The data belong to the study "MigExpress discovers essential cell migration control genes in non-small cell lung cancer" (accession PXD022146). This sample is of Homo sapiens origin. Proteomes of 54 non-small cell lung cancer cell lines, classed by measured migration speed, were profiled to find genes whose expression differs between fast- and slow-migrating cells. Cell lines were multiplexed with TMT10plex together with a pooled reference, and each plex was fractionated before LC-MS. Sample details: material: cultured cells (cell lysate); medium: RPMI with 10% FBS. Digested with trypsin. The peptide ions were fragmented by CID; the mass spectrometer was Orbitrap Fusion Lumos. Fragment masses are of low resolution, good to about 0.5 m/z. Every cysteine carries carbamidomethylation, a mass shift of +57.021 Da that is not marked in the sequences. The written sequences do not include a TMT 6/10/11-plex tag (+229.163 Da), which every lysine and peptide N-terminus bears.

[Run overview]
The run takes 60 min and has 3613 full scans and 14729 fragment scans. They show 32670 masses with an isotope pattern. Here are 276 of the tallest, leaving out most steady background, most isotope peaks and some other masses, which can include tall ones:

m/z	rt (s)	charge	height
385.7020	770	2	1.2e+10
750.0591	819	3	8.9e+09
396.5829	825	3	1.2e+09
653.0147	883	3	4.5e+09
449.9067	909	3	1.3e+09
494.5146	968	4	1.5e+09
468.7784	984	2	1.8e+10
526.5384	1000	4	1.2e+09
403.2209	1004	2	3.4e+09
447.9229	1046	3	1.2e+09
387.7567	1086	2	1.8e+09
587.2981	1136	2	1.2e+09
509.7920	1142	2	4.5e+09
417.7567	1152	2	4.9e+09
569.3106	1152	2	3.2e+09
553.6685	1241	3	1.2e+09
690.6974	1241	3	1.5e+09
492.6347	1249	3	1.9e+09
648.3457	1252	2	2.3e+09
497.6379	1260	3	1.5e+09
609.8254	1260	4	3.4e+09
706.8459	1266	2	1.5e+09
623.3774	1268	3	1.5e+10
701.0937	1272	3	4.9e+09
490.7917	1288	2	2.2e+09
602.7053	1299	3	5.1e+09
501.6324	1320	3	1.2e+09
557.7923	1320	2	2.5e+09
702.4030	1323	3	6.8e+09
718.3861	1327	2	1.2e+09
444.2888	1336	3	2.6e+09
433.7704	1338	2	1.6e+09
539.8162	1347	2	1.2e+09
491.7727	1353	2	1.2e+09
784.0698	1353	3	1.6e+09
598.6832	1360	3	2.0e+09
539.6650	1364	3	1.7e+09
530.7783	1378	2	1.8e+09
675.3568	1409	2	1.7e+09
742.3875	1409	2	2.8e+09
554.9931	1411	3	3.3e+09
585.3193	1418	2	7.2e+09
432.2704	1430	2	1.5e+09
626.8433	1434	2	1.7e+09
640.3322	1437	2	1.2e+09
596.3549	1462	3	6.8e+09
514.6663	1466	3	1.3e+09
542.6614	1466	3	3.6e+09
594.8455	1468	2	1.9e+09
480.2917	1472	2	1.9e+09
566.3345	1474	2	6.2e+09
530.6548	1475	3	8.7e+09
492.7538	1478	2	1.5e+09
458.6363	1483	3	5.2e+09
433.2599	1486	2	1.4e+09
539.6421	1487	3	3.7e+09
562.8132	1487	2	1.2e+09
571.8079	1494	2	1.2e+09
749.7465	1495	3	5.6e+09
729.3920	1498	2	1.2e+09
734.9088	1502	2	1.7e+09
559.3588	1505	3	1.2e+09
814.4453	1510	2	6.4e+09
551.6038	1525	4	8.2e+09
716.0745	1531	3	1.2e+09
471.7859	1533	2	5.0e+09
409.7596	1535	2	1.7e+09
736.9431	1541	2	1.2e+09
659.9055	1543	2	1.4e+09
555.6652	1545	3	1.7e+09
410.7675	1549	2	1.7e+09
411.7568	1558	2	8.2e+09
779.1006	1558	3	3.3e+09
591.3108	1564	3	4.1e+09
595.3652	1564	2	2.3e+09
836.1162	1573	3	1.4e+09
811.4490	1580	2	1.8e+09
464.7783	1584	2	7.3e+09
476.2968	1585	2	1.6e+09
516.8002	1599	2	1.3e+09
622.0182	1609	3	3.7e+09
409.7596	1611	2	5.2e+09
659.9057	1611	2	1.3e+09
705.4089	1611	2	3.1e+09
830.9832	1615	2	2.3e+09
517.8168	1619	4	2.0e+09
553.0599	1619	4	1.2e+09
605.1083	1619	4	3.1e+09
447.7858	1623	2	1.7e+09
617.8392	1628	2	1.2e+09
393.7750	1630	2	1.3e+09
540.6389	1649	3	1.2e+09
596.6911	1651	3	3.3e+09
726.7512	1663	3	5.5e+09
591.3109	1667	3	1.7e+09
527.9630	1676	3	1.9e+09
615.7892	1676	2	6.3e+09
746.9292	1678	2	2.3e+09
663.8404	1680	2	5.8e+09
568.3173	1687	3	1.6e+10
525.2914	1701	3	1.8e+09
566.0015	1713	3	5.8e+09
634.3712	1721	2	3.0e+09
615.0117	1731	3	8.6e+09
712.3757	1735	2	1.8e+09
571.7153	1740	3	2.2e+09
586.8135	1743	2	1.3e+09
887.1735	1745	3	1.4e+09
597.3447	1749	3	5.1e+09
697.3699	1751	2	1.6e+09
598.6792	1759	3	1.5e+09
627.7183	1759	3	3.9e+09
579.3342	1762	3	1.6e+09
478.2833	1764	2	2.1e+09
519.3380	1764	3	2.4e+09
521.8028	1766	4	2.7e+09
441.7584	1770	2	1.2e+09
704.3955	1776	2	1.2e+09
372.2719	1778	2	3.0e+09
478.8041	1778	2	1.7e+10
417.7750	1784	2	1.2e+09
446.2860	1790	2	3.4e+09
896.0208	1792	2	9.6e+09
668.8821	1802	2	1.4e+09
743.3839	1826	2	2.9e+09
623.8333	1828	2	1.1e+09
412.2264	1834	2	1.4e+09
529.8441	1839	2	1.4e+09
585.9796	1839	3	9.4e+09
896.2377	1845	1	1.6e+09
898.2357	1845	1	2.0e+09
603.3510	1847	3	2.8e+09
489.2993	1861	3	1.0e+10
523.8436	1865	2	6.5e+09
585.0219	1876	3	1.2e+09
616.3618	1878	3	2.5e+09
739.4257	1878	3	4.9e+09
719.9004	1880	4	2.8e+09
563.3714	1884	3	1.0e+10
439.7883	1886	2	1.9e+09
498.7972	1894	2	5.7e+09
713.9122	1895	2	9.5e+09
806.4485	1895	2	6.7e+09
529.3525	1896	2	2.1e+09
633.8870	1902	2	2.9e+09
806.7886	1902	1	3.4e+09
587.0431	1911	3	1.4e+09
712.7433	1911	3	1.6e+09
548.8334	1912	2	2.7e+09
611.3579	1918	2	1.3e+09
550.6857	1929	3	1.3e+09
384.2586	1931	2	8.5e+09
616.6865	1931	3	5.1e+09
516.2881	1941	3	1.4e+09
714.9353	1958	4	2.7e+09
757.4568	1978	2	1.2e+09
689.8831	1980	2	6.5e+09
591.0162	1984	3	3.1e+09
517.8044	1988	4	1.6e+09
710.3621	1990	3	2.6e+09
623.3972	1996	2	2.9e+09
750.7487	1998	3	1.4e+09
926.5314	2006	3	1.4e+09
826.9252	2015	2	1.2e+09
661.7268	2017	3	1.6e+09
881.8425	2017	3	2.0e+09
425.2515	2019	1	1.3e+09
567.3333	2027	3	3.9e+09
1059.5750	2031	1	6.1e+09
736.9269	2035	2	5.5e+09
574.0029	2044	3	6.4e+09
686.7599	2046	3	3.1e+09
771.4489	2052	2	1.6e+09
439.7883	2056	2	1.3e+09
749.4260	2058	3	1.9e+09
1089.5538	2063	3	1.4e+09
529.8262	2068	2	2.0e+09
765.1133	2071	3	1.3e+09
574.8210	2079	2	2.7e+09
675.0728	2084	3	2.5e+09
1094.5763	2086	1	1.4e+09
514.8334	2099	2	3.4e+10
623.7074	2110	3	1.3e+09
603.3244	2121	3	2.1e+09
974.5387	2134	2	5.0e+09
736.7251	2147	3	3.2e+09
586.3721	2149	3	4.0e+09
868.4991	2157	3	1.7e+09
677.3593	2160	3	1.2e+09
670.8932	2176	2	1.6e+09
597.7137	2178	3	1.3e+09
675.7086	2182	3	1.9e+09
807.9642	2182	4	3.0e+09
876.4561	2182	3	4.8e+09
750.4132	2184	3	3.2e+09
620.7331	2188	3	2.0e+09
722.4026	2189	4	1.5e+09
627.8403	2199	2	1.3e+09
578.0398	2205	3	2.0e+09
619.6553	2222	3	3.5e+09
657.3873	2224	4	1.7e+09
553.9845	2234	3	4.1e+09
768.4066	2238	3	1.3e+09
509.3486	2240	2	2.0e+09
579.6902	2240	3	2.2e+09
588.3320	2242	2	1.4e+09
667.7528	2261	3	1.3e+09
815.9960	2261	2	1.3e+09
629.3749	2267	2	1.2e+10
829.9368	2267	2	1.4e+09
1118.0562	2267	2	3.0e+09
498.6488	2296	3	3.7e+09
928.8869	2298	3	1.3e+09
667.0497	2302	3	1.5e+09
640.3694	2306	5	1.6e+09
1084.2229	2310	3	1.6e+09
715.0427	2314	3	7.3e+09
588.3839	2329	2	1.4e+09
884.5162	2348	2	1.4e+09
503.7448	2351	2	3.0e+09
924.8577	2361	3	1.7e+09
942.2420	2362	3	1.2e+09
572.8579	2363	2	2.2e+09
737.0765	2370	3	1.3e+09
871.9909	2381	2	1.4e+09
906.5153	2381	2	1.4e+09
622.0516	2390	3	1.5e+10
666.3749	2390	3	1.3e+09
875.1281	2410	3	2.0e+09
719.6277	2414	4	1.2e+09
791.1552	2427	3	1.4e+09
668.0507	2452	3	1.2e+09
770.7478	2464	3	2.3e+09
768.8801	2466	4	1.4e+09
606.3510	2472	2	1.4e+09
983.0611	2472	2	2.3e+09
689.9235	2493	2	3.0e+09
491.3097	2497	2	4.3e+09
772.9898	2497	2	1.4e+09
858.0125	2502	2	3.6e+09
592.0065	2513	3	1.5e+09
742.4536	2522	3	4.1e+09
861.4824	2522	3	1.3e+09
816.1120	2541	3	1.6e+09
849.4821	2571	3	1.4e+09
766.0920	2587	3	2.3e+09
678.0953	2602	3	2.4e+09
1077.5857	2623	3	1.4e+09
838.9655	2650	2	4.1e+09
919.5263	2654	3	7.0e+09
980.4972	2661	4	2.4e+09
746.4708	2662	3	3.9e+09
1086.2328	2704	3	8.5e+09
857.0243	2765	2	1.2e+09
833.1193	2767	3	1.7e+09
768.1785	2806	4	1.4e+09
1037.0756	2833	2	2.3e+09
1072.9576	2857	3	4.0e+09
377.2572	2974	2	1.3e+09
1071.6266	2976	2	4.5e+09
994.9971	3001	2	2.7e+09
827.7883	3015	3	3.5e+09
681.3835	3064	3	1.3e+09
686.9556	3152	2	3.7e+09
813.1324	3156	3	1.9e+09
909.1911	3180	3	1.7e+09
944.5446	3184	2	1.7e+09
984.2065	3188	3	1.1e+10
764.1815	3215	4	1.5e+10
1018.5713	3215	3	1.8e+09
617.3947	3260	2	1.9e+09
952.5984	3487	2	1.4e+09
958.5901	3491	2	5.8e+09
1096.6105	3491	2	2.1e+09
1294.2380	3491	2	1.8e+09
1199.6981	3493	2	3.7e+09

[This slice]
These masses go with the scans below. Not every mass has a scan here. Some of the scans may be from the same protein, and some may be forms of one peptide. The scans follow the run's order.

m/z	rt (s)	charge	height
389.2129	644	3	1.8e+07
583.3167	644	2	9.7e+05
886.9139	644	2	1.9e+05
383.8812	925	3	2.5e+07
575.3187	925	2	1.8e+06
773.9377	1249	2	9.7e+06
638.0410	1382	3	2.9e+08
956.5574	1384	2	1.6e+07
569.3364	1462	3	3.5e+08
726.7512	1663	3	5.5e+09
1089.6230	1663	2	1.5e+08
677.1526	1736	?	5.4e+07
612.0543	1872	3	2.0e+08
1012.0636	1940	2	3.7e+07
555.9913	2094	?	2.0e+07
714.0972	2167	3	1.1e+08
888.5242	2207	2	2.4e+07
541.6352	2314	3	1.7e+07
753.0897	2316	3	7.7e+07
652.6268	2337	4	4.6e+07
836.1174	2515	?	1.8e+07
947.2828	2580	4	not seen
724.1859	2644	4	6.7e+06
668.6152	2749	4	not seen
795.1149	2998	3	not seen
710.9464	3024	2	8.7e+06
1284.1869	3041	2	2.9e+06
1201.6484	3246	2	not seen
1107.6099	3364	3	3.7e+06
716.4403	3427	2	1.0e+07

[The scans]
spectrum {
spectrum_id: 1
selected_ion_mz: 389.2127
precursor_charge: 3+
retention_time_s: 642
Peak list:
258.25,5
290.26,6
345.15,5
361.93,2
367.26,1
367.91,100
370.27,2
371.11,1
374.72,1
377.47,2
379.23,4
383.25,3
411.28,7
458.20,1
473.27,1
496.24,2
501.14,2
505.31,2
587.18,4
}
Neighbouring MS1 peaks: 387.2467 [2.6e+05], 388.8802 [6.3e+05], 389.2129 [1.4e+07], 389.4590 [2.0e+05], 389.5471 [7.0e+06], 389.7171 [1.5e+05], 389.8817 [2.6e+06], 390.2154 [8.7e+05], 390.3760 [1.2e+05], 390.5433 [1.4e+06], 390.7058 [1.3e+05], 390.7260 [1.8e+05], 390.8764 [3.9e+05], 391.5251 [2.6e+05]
Likeliest peptide: DLETM[+15.9949]RR - 0.90
From: Importin subunit alpha-3 (KPNA4, O00629)
Labelled peaks:
411.28 y6++
290.26 y4++
345.15 b1
587.18 b3
383.25 precursor-H2O+++

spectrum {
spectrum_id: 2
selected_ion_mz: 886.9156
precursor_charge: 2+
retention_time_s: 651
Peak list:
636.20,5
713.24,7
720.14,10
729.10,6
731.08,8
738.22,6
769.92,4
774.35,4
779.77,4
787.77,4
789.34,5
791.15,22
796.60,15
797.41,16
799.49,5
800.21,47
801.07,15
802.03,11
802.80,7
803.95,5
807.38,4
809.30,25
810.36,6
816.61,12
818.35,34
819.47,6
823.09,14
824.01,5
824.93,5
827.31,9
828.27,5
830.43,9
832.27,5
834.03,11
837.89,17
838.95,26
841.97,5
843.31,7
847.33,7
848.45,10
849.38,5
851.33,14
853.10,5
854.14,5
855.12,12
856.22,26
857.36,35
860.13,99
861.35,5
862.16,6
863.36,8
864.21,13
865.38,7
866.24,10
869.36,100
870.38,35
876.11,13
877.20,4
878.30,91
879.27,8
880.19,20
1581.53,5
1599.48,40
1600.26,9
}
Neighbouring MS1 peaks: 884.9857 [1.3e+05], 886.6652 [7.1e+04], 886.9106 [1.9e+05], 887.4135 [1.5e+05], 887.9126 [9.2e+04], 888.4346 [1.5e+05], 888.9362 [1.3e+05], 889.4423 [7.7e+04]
Likeliest peptide: unknown

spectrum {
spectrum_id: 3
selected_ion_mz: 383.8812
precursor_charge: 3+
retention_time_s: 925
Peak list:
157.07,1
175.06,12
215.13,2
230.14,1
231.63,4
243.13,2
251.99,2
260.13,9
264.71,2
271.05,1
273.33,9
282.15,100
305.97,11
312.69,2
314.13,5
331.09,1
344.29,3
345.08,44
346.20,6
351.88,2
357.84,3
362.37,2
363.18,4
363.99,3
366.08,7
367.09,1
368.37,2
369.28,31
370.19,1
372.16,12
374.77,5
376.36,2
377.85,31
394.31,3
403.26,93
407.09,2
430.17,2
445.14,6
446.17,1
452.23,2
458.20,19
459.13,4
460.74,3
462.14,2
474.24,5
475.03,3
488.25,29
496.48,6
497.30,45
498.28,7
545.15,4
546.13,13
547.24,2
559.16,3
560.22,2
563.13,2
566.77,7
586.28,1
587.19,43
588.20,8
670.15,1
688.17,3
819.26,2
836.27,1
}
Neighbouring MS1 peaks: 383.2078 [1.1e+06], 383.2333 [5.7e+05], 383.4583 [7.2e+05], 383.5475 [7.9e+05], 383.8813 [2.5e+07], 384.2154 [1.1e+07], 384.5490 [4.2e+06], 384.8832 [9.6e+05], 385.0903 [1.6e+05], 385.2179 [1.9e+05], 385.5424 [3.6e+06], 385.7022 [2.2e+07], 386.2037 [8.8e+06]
Compared with scan 1, the neutral mass is about 15.99 Da lighter. The peaks in common include that scan's b1 and b3. Shifted by that mass, divided by the ion's charge: that scan's y4++ to 282.15, y6++ to 403.26.
Likeliest peptide: DLETMRR - 0.99
From: Importin subunit alpha-3 (KPNA4, O00629)
Labelled peaks:
282.15 y4++
403.26 y6++
345.08 b1
587.19 b3
377.85 precursor-H2O+++
488.25 b6++
458.20 b2
546.13 y4-NH3
175.06 y1
273.33 y4-H2O++
588.20 b3 isotope
445.14 y3-NH3
314.13 y2-NH3
459.13 b2 isotope
559.16 a3
688.17 b4
563.13 y4
547.24 y4-NH3 isotope
446.17 y3-NH3 isotope

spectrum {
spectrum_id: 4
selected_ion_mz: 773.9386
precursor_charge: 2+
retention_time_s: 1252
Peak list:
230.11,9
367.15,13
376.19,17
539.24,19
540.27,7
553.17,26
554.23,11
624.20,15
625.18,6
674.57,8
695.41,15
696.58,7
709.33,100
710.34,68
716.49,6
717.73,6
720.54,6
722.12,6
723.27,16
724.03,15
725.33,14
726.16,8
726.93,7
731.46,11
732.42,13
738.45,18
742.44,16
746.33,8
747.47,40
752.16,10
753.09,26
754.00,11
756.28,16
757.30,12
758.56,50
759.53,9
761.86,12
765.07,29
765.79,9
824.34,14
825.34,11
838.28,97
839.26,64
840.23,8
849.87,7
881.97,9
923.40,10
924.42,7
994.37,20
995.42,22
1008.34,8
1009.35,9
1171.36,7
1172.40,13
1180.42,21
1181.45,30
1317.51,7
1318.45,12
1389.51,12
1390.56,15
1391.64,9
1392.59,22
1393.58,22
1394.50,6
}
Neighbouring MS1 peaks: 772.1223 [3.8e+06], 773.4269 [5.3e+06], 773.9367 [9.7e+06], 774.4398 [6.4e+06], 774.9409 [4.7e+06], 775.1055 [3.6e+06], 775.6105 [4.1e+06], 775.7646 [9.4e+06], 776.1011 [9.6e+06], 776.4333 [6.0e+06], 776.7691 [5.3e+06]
Likeliest peptide: HGEAVDGLYK - 0.99
From: Dihydroorotate dehydrogenase (quinone), mitochondrial (DHODH, Q02127)
Labelled peaks:
709.33 y4
838.28 b6
839.26 b6 isotope
765.07 precursor-H2O++
553.17 b3
1180.42 y9
994.37 y7
539.24 y2
376.19 y1
723.27 b5
624.20 b4
824.34 y5
367.15 b1
554.23 b3 isotope
923.40 y6
1008.34 b8
924.42 y6 isotope
540.27 y2 isotope
1171.36 b9
625.18 b4 isotope

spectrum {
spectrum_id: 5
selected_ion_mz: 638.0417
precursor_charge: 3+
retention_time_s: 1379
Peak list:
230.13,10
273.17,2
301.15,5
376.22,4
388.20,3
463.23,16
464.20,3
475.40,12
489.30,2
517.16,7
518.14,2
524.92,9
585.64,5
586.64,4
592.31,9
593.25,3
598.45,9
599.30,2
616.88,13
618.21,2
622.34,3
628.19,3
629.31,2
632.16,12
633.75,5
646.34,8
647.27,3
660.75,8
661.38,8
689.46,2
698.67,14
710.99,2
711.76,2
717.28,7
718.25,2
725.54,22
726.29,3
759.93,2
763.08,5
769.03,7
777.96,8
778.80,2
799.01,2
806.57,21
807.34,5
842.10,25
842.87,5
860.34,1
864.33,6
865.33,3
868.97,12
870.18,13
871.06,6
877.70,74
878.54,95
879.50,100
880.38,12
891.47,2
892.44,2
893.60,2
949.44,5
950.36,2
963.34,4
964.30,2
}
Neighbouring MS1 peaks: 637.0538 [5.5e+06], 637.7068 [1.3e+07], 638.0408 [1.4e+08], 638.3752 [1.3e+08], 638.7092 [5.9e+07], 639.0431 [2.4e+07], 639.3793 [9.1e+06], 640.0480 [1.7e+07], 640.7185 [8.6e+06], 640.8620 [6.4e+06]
Likeliest peptide: ASEEAFVKESK - 0.99
From: Clathrin light chain B (CLTB, P09497)
Labelled peaks:
725.54 b9++
806.57 y10++
463.23 y2
698.67 y8++
632.16 precursor-H2O+++
475.40 y4++
524.92 y5++
598.45 y6++
592.31 y3
646.34 b4
661.38 b8++
517.16 b3
717.28 b5
769.03 b10++
864.33 b6
301.15 b1
633.75 y7++
763.08 y9++
376.22 y1
963.34 b7
388.20 b2
865.33 b6 isotope
464.20 y2 isotope
628.19 b4-H2O
593.25 y3 isotope
647.27 b4 isotope
718.25 b5 isotope
964.30 b7 isotope
518.14 b3 isotope

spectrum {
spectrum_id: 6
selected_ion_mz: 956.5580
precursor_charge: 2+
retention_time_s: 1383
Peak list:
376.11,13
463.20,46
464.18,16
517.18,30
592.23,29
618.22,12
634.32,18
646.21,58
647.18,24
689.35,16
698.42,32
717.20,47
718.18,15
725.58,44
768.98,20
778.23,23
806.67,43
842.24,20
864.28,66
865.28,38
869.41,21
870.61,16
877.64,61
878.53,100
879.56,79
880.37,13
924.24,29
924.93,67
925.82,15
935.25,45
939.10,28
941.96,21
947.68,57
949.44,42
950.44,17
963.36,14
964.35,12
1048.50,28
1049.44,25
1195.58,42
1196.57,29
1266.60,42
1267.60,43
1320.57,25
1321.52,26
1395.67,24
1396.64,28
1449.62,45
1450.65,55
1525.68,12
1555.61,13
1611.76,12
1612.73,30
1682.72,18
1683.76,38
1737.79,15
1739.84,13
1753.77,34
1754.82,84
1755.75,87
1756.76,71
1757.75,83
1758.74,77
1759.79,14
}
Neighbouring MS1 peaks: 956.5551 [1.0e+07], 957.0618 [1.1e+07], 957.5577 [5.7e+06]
Same neutral mass as scan 5, in a different charge state and at about the same time. Recurring here: scan 5's b5, b6, b7, b10++, y1, y2, y3 and y8++.
Likeliest peptide: ASEEAFVKESK - 0.99
From: Clathrin light chain B (CLTB, P09497)
Labelled peaks:
864.28 b6
646.21 b4
947.68 precursor-H2O++
717.20 b5
463.20 y2
1449.62 b9
1266.60 y7
949.44 y4
1195.58 y6
865.28 b6 isotope
698.42 y8++
517.18 b3
1196.57 y6 isotope
592.23 y3
1048.50 y5
1321.52 b8 isotope
1320.57 b8
647.18 b4 isotope
1395.67 y8
768.98 b10++
950.44 y4 isotope
464.18 y2 isotope
718.18 b5 isotope
963.36 b7
376.11 y1
1611.76 y10
618.22 a4

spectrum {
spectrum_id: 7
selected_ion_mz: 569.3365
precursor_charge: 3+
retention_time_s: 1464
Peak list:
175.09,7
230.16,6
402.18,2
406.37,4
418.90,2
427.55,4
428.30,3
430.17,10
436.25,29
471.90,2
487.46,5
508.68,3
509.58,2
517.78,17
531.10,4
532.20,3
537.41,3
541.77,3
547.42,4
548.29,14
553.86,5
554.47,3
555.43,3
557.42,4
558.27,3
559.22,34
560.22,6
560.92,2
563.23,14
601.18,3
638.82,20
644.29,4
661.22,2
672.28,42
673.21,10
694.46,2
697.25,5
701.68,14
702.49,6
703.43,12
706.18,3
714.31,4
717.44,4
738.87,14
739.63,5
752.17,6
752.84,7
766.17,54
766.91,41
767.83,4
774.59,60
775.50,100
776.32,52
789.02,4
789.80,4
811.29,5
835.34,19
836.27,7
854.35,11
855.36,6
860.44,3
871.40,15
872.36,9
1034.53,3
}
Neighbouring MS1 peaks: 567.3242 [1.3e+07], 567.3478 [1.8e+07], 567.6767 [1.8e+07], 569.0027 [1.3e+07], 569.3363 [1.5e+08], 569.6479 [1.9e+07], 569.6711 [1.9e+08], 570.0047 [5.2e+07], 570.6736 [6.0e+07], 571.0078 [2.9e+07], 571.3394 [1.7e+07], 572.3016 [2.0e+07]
Likeliest peptide: AEEIYPIKER - 0.99
From: Caspase-4 (CASP4, P49662)
Labelled peaks:
774.59 y4
766.17 b9++
672.28 b4
559.22 b3
436.25 y5++
638.82 y8++
835.34 b5
517.78 y6++
871.40 y5
563.23 precursor-H2O+++
701.68 b8++
703.43 y9++
430.17 b2
673.21 b4 isotope
872.36 y5 isotope
175.09 y1
836.27 b5 isotope
560.22 b3 isotope
1034.53 y6
402.18 a2

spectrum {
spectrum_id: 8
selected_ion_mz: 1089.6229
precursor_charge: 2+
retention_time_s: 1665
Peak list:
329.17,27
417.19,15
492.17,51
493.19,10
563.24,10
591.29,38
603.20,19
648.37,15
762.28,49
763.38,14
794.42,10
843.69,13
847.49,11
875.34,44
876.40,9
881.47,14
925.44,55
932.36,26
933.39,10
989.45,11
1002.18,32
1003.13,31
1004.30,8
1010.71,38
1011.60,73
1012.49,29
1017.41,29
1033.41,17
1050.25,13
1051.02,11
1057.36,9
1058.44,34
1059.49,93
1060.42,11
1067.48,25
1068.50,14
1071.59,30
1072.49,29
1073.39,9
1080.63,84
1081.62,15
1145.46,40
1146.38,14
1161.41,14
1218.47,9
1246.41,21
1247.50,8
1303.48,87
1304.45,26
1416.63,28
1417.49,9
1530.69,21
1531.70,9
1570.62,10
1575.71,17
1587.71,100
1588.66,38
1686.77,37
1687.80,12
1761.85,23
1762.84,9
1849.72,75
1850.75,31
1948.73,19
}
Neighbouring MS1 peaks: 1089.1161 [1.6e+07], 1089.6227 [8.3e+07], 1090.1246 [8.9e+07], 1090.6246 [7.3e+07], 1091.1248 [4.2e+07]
Likeliest peptide: VYVGNLGTGAGKGELER - 0.99
From: Serine/arginine-rich splicing factor 7 (SRSF7, Q16629)
Labelled peaks:
1587.71 y14
1303.48 y11
1080.63 precursor-H2O++
1849.72 y16
925.44 y16++
492.17 b2
762.28 b5
875.34 b6
1145.46 y9
591.29 b3
1588.66 y14 isotope
1686.77 y15
1850.75 y16 isotope
1017.41 y7
1416.63 y12
329.17 b1
1304.45 y11 isotope
932.36 b7
1761.85 b14
1530.69 y13
1246.41 y10
603.20 y5
1033.41 b8
1575.71 b12
417.19 y3
648.37 b4
763.38 b5 isotope
1146.38 y9 isotope
1161.41 b10
881.47 b14++
1687.80 y15 isotope
563.24 a3
493.19 b2 isotope
794.42 y14++
1570.62 y14-NH3
933.39 b7 isotope
1417.49 y12 isotope
1218.47 b11
1531.70 y13 isotope
876.40 b6 isotope
1762.84 b14 isotope
1247.50 y10 isotope

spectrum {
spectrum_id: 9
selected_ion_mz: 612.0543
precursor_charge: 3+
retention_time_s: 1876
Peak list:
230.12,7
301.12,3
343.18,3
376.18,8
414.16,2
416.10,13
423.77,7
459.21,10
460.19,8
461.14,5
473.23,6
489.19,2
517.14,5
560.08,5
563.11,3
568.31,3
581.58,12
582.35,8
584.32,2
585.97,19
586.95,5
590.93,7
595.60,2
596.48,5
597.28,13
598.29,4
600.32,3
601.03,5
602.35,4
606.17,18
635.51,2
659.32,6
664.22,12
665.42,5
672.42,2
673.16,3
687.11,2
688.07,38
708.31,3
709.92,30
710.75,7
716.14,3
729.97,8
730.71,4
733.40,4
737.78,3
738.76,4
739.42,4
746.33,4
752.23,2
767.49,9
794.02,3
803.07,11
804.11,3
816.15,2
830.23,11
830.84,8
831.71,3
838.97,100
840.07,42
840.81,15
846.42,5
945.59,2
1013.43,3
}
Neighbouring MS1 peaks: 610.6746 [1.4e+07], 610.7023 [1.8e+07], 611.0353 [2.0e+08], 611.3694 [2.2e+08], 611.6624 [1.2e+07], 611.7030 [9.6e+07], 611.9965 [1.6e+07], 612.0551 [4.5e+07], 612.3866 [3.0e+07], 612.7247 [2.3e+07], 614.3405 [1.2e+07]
Likeliest peptide: ADTFPQVLKK - 0.99
From: 3'-5' exoribonuclease 1 (ERI1, Q8IV48)
Labelled peaks:
709.92 y8++
585.97 y6++
606.17 precursor-H2O+++
416.10 b2
664.22 b4
767.49 y9++
376.18 y1
729.97 b9++
659.32 y7++
517.14 b3
665.42 b4 isotope
846.42 y3
733.40 y2
301.12 b1
945.59 y4
489.19 a3

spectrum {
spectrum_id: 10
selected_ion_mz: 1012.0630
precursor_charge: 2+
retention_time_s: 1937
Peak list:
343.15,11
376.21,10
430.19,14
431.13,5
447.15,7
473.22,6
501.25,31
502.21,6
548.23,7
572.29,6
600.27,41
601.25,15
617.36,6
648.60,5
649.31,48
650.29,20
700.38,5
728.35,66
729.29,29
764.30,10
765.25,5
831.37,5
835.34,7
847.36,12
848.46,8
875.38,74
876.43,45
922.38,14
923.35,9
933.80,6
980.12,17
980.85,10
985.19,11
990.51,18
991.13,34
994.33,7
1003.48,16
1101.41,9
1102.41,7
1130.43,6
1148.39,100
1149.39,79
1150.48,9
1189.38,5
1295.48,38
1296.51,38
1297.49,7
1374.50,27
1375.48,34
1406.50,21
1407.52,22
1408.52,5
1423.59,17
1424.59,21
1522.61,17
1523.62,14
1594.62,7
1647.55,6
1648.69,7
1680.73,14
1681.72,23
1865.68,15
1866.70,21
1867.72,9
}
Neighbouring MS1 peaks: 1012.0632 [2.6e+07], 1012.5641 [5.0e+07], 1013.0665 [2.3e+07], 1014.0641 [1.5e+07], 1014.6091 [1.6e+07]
Likeliest peptide: ISAVQFPESADTTAK - 0.99
From: cGMP-inhibited 3',5'-cyclic phosphodiesterase 3A (PDE3A, Q14432)
Labelled peaks:
1148.39 y9
1149.39 y9 isotope
875.38 b6
728.35 b5
649.31 y4
876.43 b6 isotope
600.27 b4
1295.48 y10
1296.51 y10 isotope
501.25 b3
729.29 b5 isotope
1374.50 b11
1407.52 y11-NH3 isotope
1406.50 y11-NH3
650.29 y4 isotope
1423.59 y11
1522.61 y12
601.25 b4 isotope
430.19 b2
922.38 y7
1680.73 y14
1523.62 y12 isotope
847.36 a6
343.15 b1
376.21 y1
764.30 y5
923.35 y7 isotope
1101.41 b8
447.15 y2
1102.41 b8 isotope
835.34 y6
548.23 y3
572.29 a4
473.22 a3
1130.43 y9-H2O
502.21 b3 isotope
700.38 a5
765.25 y5 isotope
431.13 b2 isotope

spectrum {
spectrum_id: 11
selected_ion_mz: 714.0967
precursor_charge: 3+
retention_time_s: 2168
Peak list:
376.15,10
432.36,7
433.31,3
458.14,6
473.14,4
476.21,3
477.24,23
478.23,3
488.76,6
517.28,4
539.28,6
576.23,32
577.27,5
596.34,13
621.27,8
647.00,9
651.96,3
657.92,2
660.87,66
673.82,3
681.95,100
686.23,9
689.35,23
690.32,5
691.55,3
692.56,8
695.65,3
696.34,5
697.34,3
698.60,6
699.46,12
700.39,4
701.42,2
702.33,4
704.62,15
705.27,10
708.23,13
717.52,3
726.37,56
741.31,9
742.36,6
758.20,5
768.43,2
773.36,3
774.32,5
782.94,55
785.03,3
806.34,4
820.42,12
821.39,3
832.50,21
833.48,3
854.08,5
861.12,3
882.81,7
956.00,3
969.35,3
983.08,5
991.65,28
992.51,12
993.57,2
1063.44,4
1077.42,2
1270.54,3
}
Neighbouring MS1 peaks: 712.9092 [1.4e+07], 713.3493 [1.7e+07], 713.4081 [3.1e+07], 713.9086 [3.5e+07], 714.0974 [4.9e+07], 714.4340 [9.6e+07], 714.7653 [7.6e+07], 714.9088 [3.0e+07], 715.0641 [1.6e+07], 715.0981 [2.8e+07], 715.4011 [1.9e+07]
Likeliest peptide: FKELTNEMIVTK - 0.99
From: T-box transcription factor T (TBXT, O15178)
Labelled peaks:
660.87 b7++
726.37 b8++
782.94 b9++
576.23 y3
689.35 y4
477.24 y2
832.50 b10++
596.34 b6++
708.23 precursor-H2O+++
820.42 y5
376.15 y1
488.76 b4++
539.28 b5++
690.32 y4 isotope
577.27 y3 isotope
1063.44 y7
478.23 y2 isotope
821.39 y5 isotope

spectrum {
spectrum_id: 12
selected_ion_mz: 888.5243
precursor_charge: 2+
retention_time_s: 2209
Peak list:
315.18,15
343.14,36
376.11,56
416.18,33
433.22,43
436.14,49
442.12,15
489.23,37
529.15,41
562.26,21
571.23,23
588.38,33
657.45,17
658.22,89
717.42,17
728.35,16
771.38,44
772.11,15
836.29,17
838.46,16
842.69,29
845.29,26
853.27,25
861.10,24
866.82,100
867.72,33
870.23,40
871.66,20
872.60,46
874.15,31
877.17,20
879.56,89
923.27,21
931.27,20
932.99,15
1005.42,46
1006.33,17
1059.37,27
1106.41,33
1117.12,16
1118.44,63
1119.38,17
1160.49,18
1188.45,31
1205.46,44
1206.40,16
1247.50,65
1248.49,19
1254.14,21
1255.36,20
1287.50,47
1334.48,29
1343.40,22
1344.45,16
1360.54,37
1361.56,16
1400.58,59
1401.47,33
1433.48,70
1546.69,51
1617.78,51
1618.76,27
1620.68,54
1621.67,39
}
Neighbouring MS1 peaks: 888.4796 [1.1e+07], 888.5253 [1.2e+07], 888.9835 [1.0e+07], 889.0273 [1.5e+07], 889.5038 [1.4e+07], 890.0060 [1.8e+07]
Likeliest peptide: SVIEICQEVIK - 0.99
From: POZ-, AT hook-, and zinc finger-containing protein 1 (PATZ1, Q9HBE1)
Labelled peaks:
658.22 b4
879.56 precursor-H2O++
1247.50 y8
1118.44 y7
1400.58 b10
376.11 y1
1287.50 b9
1005.42 y6
771.38 b5
529.15 b3
489.23 y2
1360.54 y9
1401.47 b10 isotope
588.38 y3
416.18 b2
1188.45 b8
1059.37 b7
845.29 y5
571.23 y3-NH3
931.27 b6
1248.49 y8 isotope
1160.49 a8
1006.33 y6 isotope
1119.38 y7 isotope
717.42 y4
1361.56 y9 isotope

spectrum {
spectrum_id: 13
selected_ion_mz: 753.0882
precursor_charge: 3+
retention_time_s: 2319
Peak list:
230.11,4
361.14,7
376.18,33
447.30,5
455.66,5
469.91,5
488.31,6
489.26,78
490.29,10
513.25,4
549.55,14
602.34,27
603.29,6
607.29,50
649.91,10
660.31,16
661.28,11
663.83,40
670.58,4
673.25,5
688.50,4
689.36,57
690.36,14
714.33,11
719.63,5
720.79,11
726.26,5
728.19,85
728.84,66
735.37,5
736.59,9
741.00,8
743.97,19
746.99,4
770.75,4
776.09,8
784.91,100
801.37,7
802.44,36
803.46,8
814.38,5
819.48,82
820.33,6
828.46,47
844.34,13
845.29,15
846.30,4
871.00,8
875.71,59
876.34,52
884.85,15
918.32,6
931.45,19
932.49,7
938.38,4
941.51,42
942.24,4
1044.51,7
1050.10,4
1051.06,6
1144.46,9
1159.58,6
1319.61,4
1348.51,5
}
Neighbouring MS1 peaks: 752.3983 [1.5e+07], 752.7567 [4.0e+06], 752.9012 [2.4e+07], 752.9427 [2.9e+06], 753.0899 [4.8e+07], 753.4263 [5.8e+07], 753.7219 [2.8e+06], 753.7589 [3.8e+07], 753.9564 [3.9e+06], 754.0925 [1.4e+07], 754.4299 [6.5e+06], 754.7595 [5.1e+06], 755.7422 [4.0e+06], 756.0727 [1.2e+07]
Likeliest peptide: LAVCQHCDLELSILK - 0.99
From: TRAF-type zinc finger domain-containing protein 1 (TRAFD1, O14545)
Labelled peaks:
784.91 b11++
728.19 b10++
819.48 b12-H2O++
489.26 y2
728.84 y10++
689.36 y4
876.34 b13-H2O++ or b13-NH3++
607.29 b8++
828.46 b12++
941.51 b14++
663.83 b9++
802.44 y5
376.18 y1
602.34 y3
931.45 y6
660.31 y9++
884.85 b13++
690.36 y4 isotope
549.55 b7++
490.29 y2 isotope
776.09 b11-H2O++
803.46 y5 isotope
801.37 b5
1044.51 y7
603.29 y3 isotope
1159.58 y8
673.25 b4
469.91 b6++
746.99 precursor-H2O+++
938.38 b6
1319.61 y9
513.25 b3

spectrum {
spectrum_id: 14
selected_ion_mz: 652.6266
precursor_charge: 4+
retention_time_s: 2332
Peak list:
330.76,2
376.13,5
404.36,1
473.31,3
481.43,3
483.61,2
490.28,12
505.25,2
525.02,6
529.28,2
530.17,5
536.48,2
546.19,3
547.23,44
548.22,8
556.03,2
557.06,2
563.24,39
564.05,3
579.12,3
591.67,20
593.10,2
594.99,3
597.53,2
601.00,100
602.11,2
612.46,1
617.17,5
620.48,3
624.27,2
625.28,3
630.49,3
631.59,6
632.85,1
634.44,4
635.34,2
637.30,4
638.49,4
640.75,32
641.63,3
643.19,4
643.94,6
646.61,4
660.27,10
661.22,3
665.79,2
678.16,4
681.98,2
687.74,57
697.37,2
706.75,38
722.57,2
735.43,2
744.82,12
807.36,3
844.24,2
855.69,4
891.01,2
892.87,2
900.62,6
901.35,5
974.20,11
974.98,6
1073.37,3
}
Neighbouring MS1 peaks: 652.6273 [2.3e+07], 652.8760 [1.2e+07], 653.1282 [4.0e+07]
Likeliest peptide: TKYDNLHLEDLFIGNK - 0.99
From: Nucleoside diphosphate kinase homolog 7 (NME7, Q9Y5B8)
Labelled peaks:
601.00 b11+++
687.74 b13+++
547.23 y3
563.24 b10+++
706.75 b14+++
640.75 y14+++
490.28 y2
744.82 b15+++
974.20 b12++
660.27 y4
548.22 y3 isotope
376.13 y1
807.36 y5
661.22 y4 isotope

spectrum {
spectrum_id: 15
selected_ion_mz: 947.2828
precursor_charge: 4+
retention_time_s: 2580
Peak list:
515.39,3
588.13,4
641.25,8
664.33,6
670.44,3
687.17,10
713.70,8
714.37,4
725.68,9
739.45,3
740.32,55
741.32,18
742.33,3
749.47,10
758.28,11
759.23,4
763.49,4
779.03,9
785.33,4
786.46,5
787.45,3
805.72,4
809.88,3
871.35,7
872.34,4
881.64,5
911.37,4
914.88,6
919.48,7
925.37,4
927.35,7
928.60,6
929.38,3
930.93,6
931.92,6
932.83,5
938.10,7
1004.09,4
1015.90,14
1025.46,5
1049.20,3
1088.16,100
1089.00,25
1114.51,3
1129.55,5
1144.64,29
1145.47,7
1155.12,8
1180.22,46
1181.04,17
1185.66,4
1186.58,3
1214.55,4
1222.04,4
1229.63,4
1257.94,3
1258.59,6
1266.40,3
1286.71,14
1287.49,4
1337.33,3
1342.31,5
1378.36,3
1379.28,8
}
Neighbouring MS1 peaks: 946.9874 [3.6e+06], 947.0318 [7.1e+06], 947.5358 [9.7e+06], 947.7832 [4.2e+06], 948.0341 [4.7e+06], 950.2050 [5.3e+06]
Likeliest peptide: GPSAVVPSTSTGGVALPITTAIETVNIHGDHSLK via the M+1 peak - 0.90
From: Isoform 4 of Microtubule-associated protein 4 (MAP4, P27816-4)
Labelled peaks:
1088.16 y18++
740.32 b6
1180.22 y20++
1144.64 y19++
741.32 b6 isotope
1286.71 y23++
1015.90 y28+++
749.47 b15++
725.68 y18+++ or y11++
713.70 b14++ or y4
641.25 b5
1025.46 b9
1229.63 y21++
1337.33 y24++

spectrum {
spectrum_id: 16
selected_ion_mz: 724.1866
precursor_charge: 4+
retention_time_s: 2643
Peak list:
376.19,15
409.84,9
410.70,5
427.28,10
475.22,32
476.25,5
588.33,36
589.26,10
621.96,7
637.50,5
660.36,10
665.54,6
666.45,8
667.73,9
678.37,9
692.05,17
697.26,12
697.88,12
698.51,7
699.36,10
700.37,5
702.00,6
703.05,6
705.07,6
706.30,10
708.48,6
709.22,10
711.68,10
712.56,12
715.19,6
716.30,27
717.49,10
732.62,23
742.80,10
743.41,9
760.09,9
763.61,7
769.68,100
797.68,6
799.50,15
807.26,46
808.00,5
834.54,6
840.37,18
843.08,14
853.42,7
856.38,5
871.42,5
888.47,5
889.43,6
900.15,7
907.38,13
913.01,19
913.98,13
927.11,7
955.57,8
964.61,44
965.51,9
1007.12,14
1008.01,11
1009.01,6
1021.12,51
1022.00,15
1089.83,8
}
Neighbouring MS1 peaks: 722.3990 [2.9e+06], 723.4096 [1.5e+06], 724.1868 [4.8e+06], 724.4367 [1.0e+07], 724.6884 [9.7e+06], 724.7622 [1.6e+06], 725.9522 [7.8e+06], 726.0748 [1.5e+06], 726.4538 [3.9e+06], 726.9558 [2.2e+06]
Likeliest peptide: VEAGGLKELEISWGLHQIVK - 0.99
From: N-terminal kinase-like protein (SCYL1, Q96KG9)
Labelled peaks:
769.68 y11++ or b17+++
1021.12 b15++
807.26 b18+++
964.61 b14++
588.33 y3
475.22 y2
716.30 y4
840.37 b19+++
376.19 y1
799.50 b11++
843.08 b12++
699.36 y4-NH3
427.28 y5++
589.26 y3 isotope
717.49 y4 isotope
742.80 b10++
678.37 b9++
1089.83 b16++
621.96 b8++
853.42 y5
476.25 y2 isotope
700.37 y4-NH3 isotope

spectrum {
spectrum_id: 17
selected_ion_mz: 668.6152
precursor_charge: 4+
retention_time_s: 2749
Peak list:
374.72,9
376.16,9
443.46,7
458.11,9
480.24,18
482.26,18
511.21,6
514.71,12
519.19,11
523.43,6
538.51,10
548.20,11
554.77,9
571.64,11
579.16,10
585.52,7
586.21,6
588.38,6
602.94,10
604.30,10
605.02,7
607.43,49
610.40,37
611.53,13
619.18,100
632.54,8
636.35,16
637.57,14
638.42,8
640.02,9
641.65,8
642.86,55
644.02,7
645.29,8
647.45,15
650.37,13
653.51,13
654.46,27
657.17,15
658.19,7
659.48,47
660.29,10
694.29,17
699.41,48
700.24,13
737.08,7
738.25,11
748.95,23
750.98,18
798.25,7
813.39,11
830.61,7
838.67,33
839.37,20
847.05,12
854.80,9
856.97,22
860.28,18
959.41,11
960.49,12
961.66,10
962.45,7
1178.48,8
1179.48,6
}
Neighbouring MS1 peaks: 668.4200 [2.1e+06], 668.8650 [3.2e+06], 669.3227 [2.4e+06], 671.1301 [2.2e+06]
Likeliest peptide: MASPEDVSEVLAHIGTCLRK - 0.99
From: F-actin-uncapping protein LRRC16A (CARMIL1, Q5VZK9)
Labelled peaks:
642.86 y9++
607.43 y8++
699.41 y10++
748.95 y11++
856.97 y13++
482.26 y6++
860.28 b6
694.29 b11++
959.41 b7
519.19 b3
813.39 y12++
376.16 y1
854.80 b14++
645.29 y3
605.02 y14+++

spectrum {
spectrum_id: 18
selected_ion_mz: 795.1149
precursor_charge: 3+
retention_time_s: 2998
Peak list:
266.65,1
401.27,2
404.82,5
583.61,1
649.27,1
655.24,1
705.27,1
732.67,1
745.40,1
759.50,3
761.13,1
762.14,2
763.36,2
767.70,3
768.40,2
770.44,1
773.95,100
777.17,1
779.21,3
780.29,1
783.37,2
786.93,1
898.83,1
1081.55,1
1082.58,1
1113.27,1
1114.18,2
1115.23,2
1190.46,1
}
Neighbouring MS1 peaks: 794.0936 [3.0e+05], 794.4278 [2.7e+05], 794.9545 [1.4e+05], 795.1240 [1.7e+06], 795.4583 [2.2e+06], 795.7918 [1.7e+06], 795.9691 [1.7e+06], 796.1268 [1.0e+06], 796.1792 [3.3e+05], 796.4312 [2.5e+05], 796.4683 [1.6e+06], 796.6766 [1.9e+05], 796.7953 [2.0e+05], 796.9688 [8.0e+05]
Likeliest peptide: ALLQM[+15.9949]VQQFGVDFEKR - 0.60
From: Dynamin-2 (DNM2, P50570), if the peptide is right
Labelled peaks:
404.82 y4++

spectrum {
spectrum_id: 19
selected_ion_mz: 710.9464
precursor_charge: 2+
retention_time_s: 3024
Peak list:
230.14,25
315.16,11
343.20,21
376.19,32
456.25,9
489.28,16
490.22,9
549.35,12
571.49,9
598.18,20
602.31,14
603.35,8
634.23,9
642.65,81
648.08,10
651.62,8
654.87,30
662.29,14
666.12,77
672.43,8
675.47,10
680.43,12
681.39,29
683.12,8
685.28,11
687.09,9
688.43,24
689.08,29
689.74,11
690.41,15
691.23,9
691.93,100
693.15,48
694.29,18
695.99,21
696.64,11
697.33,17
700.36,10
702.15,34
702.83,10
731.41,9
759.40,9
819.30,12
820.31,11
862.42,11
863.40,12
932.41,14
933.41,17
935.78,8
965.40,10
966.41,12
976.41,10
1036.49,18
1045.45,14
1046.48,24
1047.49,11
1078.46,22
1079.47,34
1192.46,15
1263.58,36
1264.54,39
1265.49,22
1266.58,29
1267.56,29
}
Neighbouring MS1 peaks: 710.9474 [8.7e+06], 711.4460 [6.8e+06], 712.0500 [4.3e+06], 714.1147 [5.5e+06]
Likeliest peptide: GVYLSLLASLR - 0.35 / LFAELEIK - 0.20
The fragments do not clearly separate these candidates.
From: Superkiller complex protein 2 (SKIC2, Q15477), if the peptide is right
Labelled peaks (top candidate):
702.15 precursor-H2O++
1046.48 b8
662.29 b4
549.35 b3
1047.49 b8 isotope
862.42 b6
731.41 b5-H2O
759.40 y7
672.43 y6

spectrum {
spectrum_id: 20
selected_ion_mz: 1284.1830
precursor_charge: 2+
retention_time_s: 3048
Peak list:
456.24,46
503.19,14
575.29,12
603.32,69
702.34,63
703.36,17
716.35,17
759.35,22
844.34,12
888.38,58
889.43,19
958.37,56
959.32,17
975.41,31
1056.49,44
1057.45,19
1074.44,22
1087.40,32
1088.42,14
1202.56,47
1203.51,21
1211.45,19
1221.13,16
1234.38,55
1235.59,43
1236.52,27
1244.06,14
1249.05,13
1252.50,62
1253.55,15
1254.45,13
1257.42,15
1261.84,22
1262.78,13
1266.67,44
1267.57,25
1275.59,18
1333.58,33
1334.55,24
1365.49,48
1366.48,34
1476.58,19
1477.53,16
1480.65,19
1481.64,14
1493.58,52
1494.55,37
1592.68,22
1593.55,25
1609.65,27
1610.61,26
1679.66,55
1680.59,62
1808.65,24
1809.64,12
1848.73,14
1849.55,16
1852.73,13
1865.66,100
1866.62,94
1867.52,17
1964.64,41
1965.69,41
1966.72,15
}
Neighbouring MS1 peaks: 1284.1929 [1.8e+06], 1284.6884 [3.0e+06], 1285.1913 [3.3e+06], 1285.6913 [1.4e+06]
Likeliest peptide: ILFVGESVQMFENQNVNLTR - 0.99
From: Gamma-tubulin complex component 4 (TUBGCP4, Q9UGJ1)
Labelled peaks:
1865.66 y16
1866.62 y16 isotope
603.32 b3
702.34 b4
1680.59 y14 isotope
888.38 b6
958.37 y8
1679.66 y14
1234.38 y10
1493.58 y12
1365.49 y11
1202.56 b9
456.24 b2
1056.49 b8-H2O or y18++
1964.64 y17
1965.69 y17 isotope
1494.55 y12 isotope
1366.48 y11 isotope
1333.58 b10
1087.40 y9
975.41 b7
1609.65 b12
1610.61 b12 isotope
1593.55 y13 isotope
1334.55 b10 isotope
1808.65 y15
1074.44 b8
1592.68 y13
759.35 b5
1203.51 b9 isotope
1480.65 b11
1476.58 y12-NH3
889.43 b6 isotope
959.32 y8 isotope
703.36 b4 isotope
716.35 y6
1849.55 y16-NH3 isotope
1477.53 y12-NH3 isotope
1088.42 y9 isotope
503.19 y4
1848.73 y16-NH3
1481.64 b11 isotope
844.34 y7
575.29 a3
1809.64 y15 isotope

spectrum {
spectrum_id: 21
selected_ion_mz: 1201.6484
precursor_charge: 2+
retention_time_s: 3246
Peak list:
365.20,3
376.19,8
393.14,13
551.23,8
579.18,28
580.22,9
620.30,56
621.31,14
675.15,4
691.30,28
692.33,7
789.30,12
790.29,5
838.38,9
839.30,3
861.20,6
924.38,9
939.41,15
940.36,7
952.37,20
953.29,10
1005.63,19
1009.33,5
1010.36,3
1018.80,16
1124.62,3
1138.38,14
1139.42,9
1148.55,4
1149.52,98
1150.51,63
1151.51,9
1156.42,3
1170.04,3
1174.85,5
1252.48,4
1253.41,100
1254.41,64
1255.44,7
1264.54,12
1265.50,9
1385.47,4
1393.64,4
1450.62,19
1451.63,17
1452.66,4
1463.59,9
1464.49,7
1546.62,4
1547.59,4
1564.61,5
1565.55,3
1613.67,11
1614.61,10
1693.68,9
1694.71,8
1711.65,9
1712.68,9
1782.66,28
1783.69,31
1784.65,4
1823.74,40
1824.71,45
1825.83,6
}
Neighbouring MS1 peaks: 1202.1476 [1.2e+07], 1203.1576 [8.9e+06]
Likeliest peptide: YWPLYGEDPITFAPFK - 0.99
From: Tyrosine-protein phosphatase non-receptor type 12 (PTPN12, Q05209)
Labelled peaks:
1253.41 b8
1149.52 y8
1254.41 b8 isotope
1150.51 y8 isotope
620.30 y3
1824.71 y14 isotope
1823.74 y14
1783.69 b13 isotope
1782.66 b13
579.18 b2
691.30 y4
952.37 b5
1450.62 y11
1005.63 y15++
1451.63 y11 isotope
939.41 y6
1138.38 b7
621.31 y3 isotope
393.14 b1
789.30 b4
1264.54 y9
1613.67 y12
1614.61 y12 isotope
953.29 b5 isotope
1463.59 b10
1693.68 b12-H2O
838.38 y5
1265.50 y9 isotope
1139.42 b7 isotope
580.22 b2 isotope
924.38 a5
1712.68 b12 isotope
1711.65 b12
1694.71 b12-H2O isotope
376.19 y1
551.23 a2
1464.49 b10 isotope
940.36 y6 isotope
692.33 y4 isotope
790.29 b4 isotope
1564.61 b11
1009.33 b6
1393.64 y10
1546.62 b11-H2O
1547.59 b11-H2O isotope
839.30 y5 isotope
365.20 a1
1565.55 b11 isotope
1010.36 b6 isotope

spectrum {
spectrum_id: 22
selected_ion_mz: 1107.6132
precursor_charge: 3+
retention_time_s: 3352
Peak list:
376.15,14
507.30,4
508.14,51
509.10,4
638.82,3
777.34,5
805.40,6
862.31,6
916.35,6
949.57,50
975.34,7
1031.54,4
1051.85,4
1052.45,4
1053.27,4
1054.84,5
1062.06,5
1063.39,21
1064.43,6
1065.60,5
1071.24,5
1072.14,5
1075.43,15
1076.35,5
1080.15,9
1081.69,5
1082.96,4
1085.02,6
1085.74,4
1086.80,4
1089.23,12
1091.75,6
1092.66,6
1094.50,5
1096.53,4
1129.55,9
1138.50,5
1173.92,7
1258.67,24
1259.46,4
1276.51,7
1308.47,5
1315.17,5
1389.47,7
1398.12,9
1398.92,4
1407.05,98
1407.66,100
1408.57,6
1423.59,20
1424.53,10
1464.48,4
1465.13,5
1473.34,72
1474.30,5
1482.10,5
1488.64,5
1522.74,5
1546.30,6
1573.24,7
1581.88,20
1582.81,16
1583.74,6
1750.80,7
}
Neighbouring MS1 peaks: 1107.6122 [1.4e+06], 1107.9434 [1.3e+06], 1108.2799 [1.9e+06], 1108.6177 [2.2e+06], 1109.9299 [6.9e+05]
Likeliest peptide: YDPSIGIYGLDFYVVLGRPGFSIADK - 0.99
From: Large ribosomal subunit protein uL5 (RPL11, P62913)
Labelled peaks:
1407.66 y24++
1473.34 b25++
508.14 b2
949.57 y15++
1258.67 y21++
1063.39 y8
1423.59 b11
376.15 y1
1424.53 b11 isotope
1129.55 b18++
1398.12 y24-H2O++
975.34 b7
1276.51 y10
1750.80 y14
1064.43 y8 isotope
862.31 b6
805.40 b5
1488.64 y12
1138.50 b8
1308.47 b10
509.10 b2 isotope
1082.96 y18-H2O++
638.82 y10++

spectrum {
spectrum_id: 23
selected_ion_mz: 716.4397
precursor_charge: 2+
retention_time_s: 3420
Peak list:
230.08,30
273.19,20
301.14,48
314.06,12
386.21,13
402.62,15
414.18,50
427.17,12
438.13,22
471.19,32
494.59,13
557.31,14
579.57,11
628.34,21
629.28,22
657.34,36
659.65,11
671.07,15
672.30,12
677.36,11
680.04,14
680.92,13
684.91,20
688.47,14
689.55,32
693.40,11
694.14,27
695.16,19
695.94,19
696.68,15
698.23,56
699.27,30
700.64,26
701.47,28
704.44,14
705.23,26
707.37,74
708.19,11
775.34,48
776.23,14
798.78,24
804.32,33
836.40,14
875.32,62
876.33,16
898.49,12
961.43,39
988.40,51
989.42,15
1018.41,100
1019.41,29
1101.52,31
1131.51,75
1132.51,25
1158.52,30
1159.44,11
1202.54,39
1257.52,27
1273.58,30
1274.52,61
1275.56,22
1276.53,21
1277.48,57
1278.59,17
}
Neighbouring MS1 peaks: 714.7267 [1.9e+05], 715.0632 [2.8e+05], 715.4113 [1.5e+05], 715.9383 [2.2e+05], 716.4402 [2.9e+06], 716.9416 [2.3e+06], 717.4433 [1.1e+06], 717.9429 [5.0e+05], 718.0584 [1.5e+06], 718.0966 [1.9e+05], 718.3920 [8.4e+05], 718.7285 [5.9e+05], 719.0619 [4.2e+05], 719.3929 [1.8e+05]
Likeliest peptide: ALGWFALLGVR - 0.99
From: Peroxisomal leader peptide-processing protease (TYSND1, Q2T9J0)
Labelled peaks:
1018.41 y9
1131.51 y10
707.37 precursor-H2O++
875.32 b6
988.40 b7
414.18 b2
775.34 y7
301.14 b1
961.43 y8
657.34 b4
804.32 b5
471.19 b3
1101.52 b8
1158.52 b9
1019.41 y9 isotope
1257.52 b10
1132.51 y10 isotope
629.28 a4
628.34 y6
273.19 a1
876.33 b6 isotope
989.42 b7 isotope
557.31 y5
776.23 y7 isotope
386.21 a2
314.06 y3-NH3
427.17 y4-NH3
1159.44 b9 isotope

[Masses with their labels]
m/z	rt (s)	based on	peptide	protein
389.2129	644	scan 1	DLETM[+15.9949]RR	KPNA4
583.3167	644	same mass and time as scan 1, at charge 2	DLETM[+15.9949]RR	KPNA4
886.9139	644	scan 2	not assigned	-
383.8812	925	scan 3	DLETMRR	KPNA4
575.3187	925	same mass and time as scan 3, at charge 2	DLETMRR	KPNA4
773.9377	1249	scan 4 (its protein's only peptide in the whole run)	HGEAVDGLYK	DHODH (rests on one peptide)
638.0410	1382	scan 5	ASEEAFVKESK	CLTB
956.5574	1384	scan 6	ASEEAFVKESK	CLTB
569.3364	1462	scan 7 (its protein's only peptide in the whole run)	AEEIYPIKER	CASP4 (rests on one peptide)
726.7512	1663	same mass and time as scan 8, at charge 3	VYVGNLGTGAGKGELER	SRSF7
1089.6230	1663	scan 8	VYVGNLGTGAGKGELER	SRSF7
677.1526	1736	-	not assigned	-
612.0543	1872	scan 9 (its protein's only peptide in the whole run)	ADTFPQVLKK	ERI1 (rests on one peptide)
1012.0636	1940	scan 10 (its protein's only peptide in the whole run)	ISAVQFPESADTTAK	PDE3A (rests on one peptide)
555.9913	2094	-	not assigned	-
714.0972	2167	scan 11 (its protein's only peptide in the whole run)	FKELTNEMIVTK	TBXT (rests on one peptide)
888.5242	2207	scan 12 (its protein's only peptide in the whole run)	SVIEICQEVIK	PATZ1 (rests on one peptide)
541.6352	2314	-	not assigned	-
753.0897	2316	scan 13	LAVCQHCDLELSILK	TRAFD1
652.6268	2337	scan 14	TKYDNLHLEDLFIGNK	NME7
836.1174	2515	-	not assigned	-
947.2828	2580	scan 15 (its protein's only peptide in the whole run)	GPSAVVPSTSTGGVALPITTAIETVNIHGDHSLK via the M+1 peak	MAP4 (rests on one peptide)
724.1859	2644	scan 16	VEAGGLKELEISWGLHQIVK	SCYL1
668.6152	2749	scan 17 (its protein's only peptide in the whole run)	MASPEDVSEVLAHIGTCLRK	CARMIL1 (rests on one peptide)
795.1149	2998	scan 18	ALLQM[+15.9949]VQQFGVDFEKR (uncertain)	DNM2, if the peptide is right
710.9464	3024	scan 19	GVYLSLLASLR (only a guess)	SKIC2, if the peptide is right
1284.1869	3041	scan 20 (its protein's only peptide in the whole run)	ILFVGESVQMFENQNVNLTR	TUBGCP4 (rests on one peptide)
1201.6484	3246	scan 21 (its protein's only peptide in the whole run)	YWPLYGEDPITFAPFK	PTPN12 (rests on one peptide)
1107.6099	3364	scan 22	YDPSIGIYGLDFYVVLGRPGFSIADK	RPL11
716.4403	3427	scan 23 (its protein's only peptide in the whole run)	ALGWFALLGVR	TYSND1 (rests on one peptide)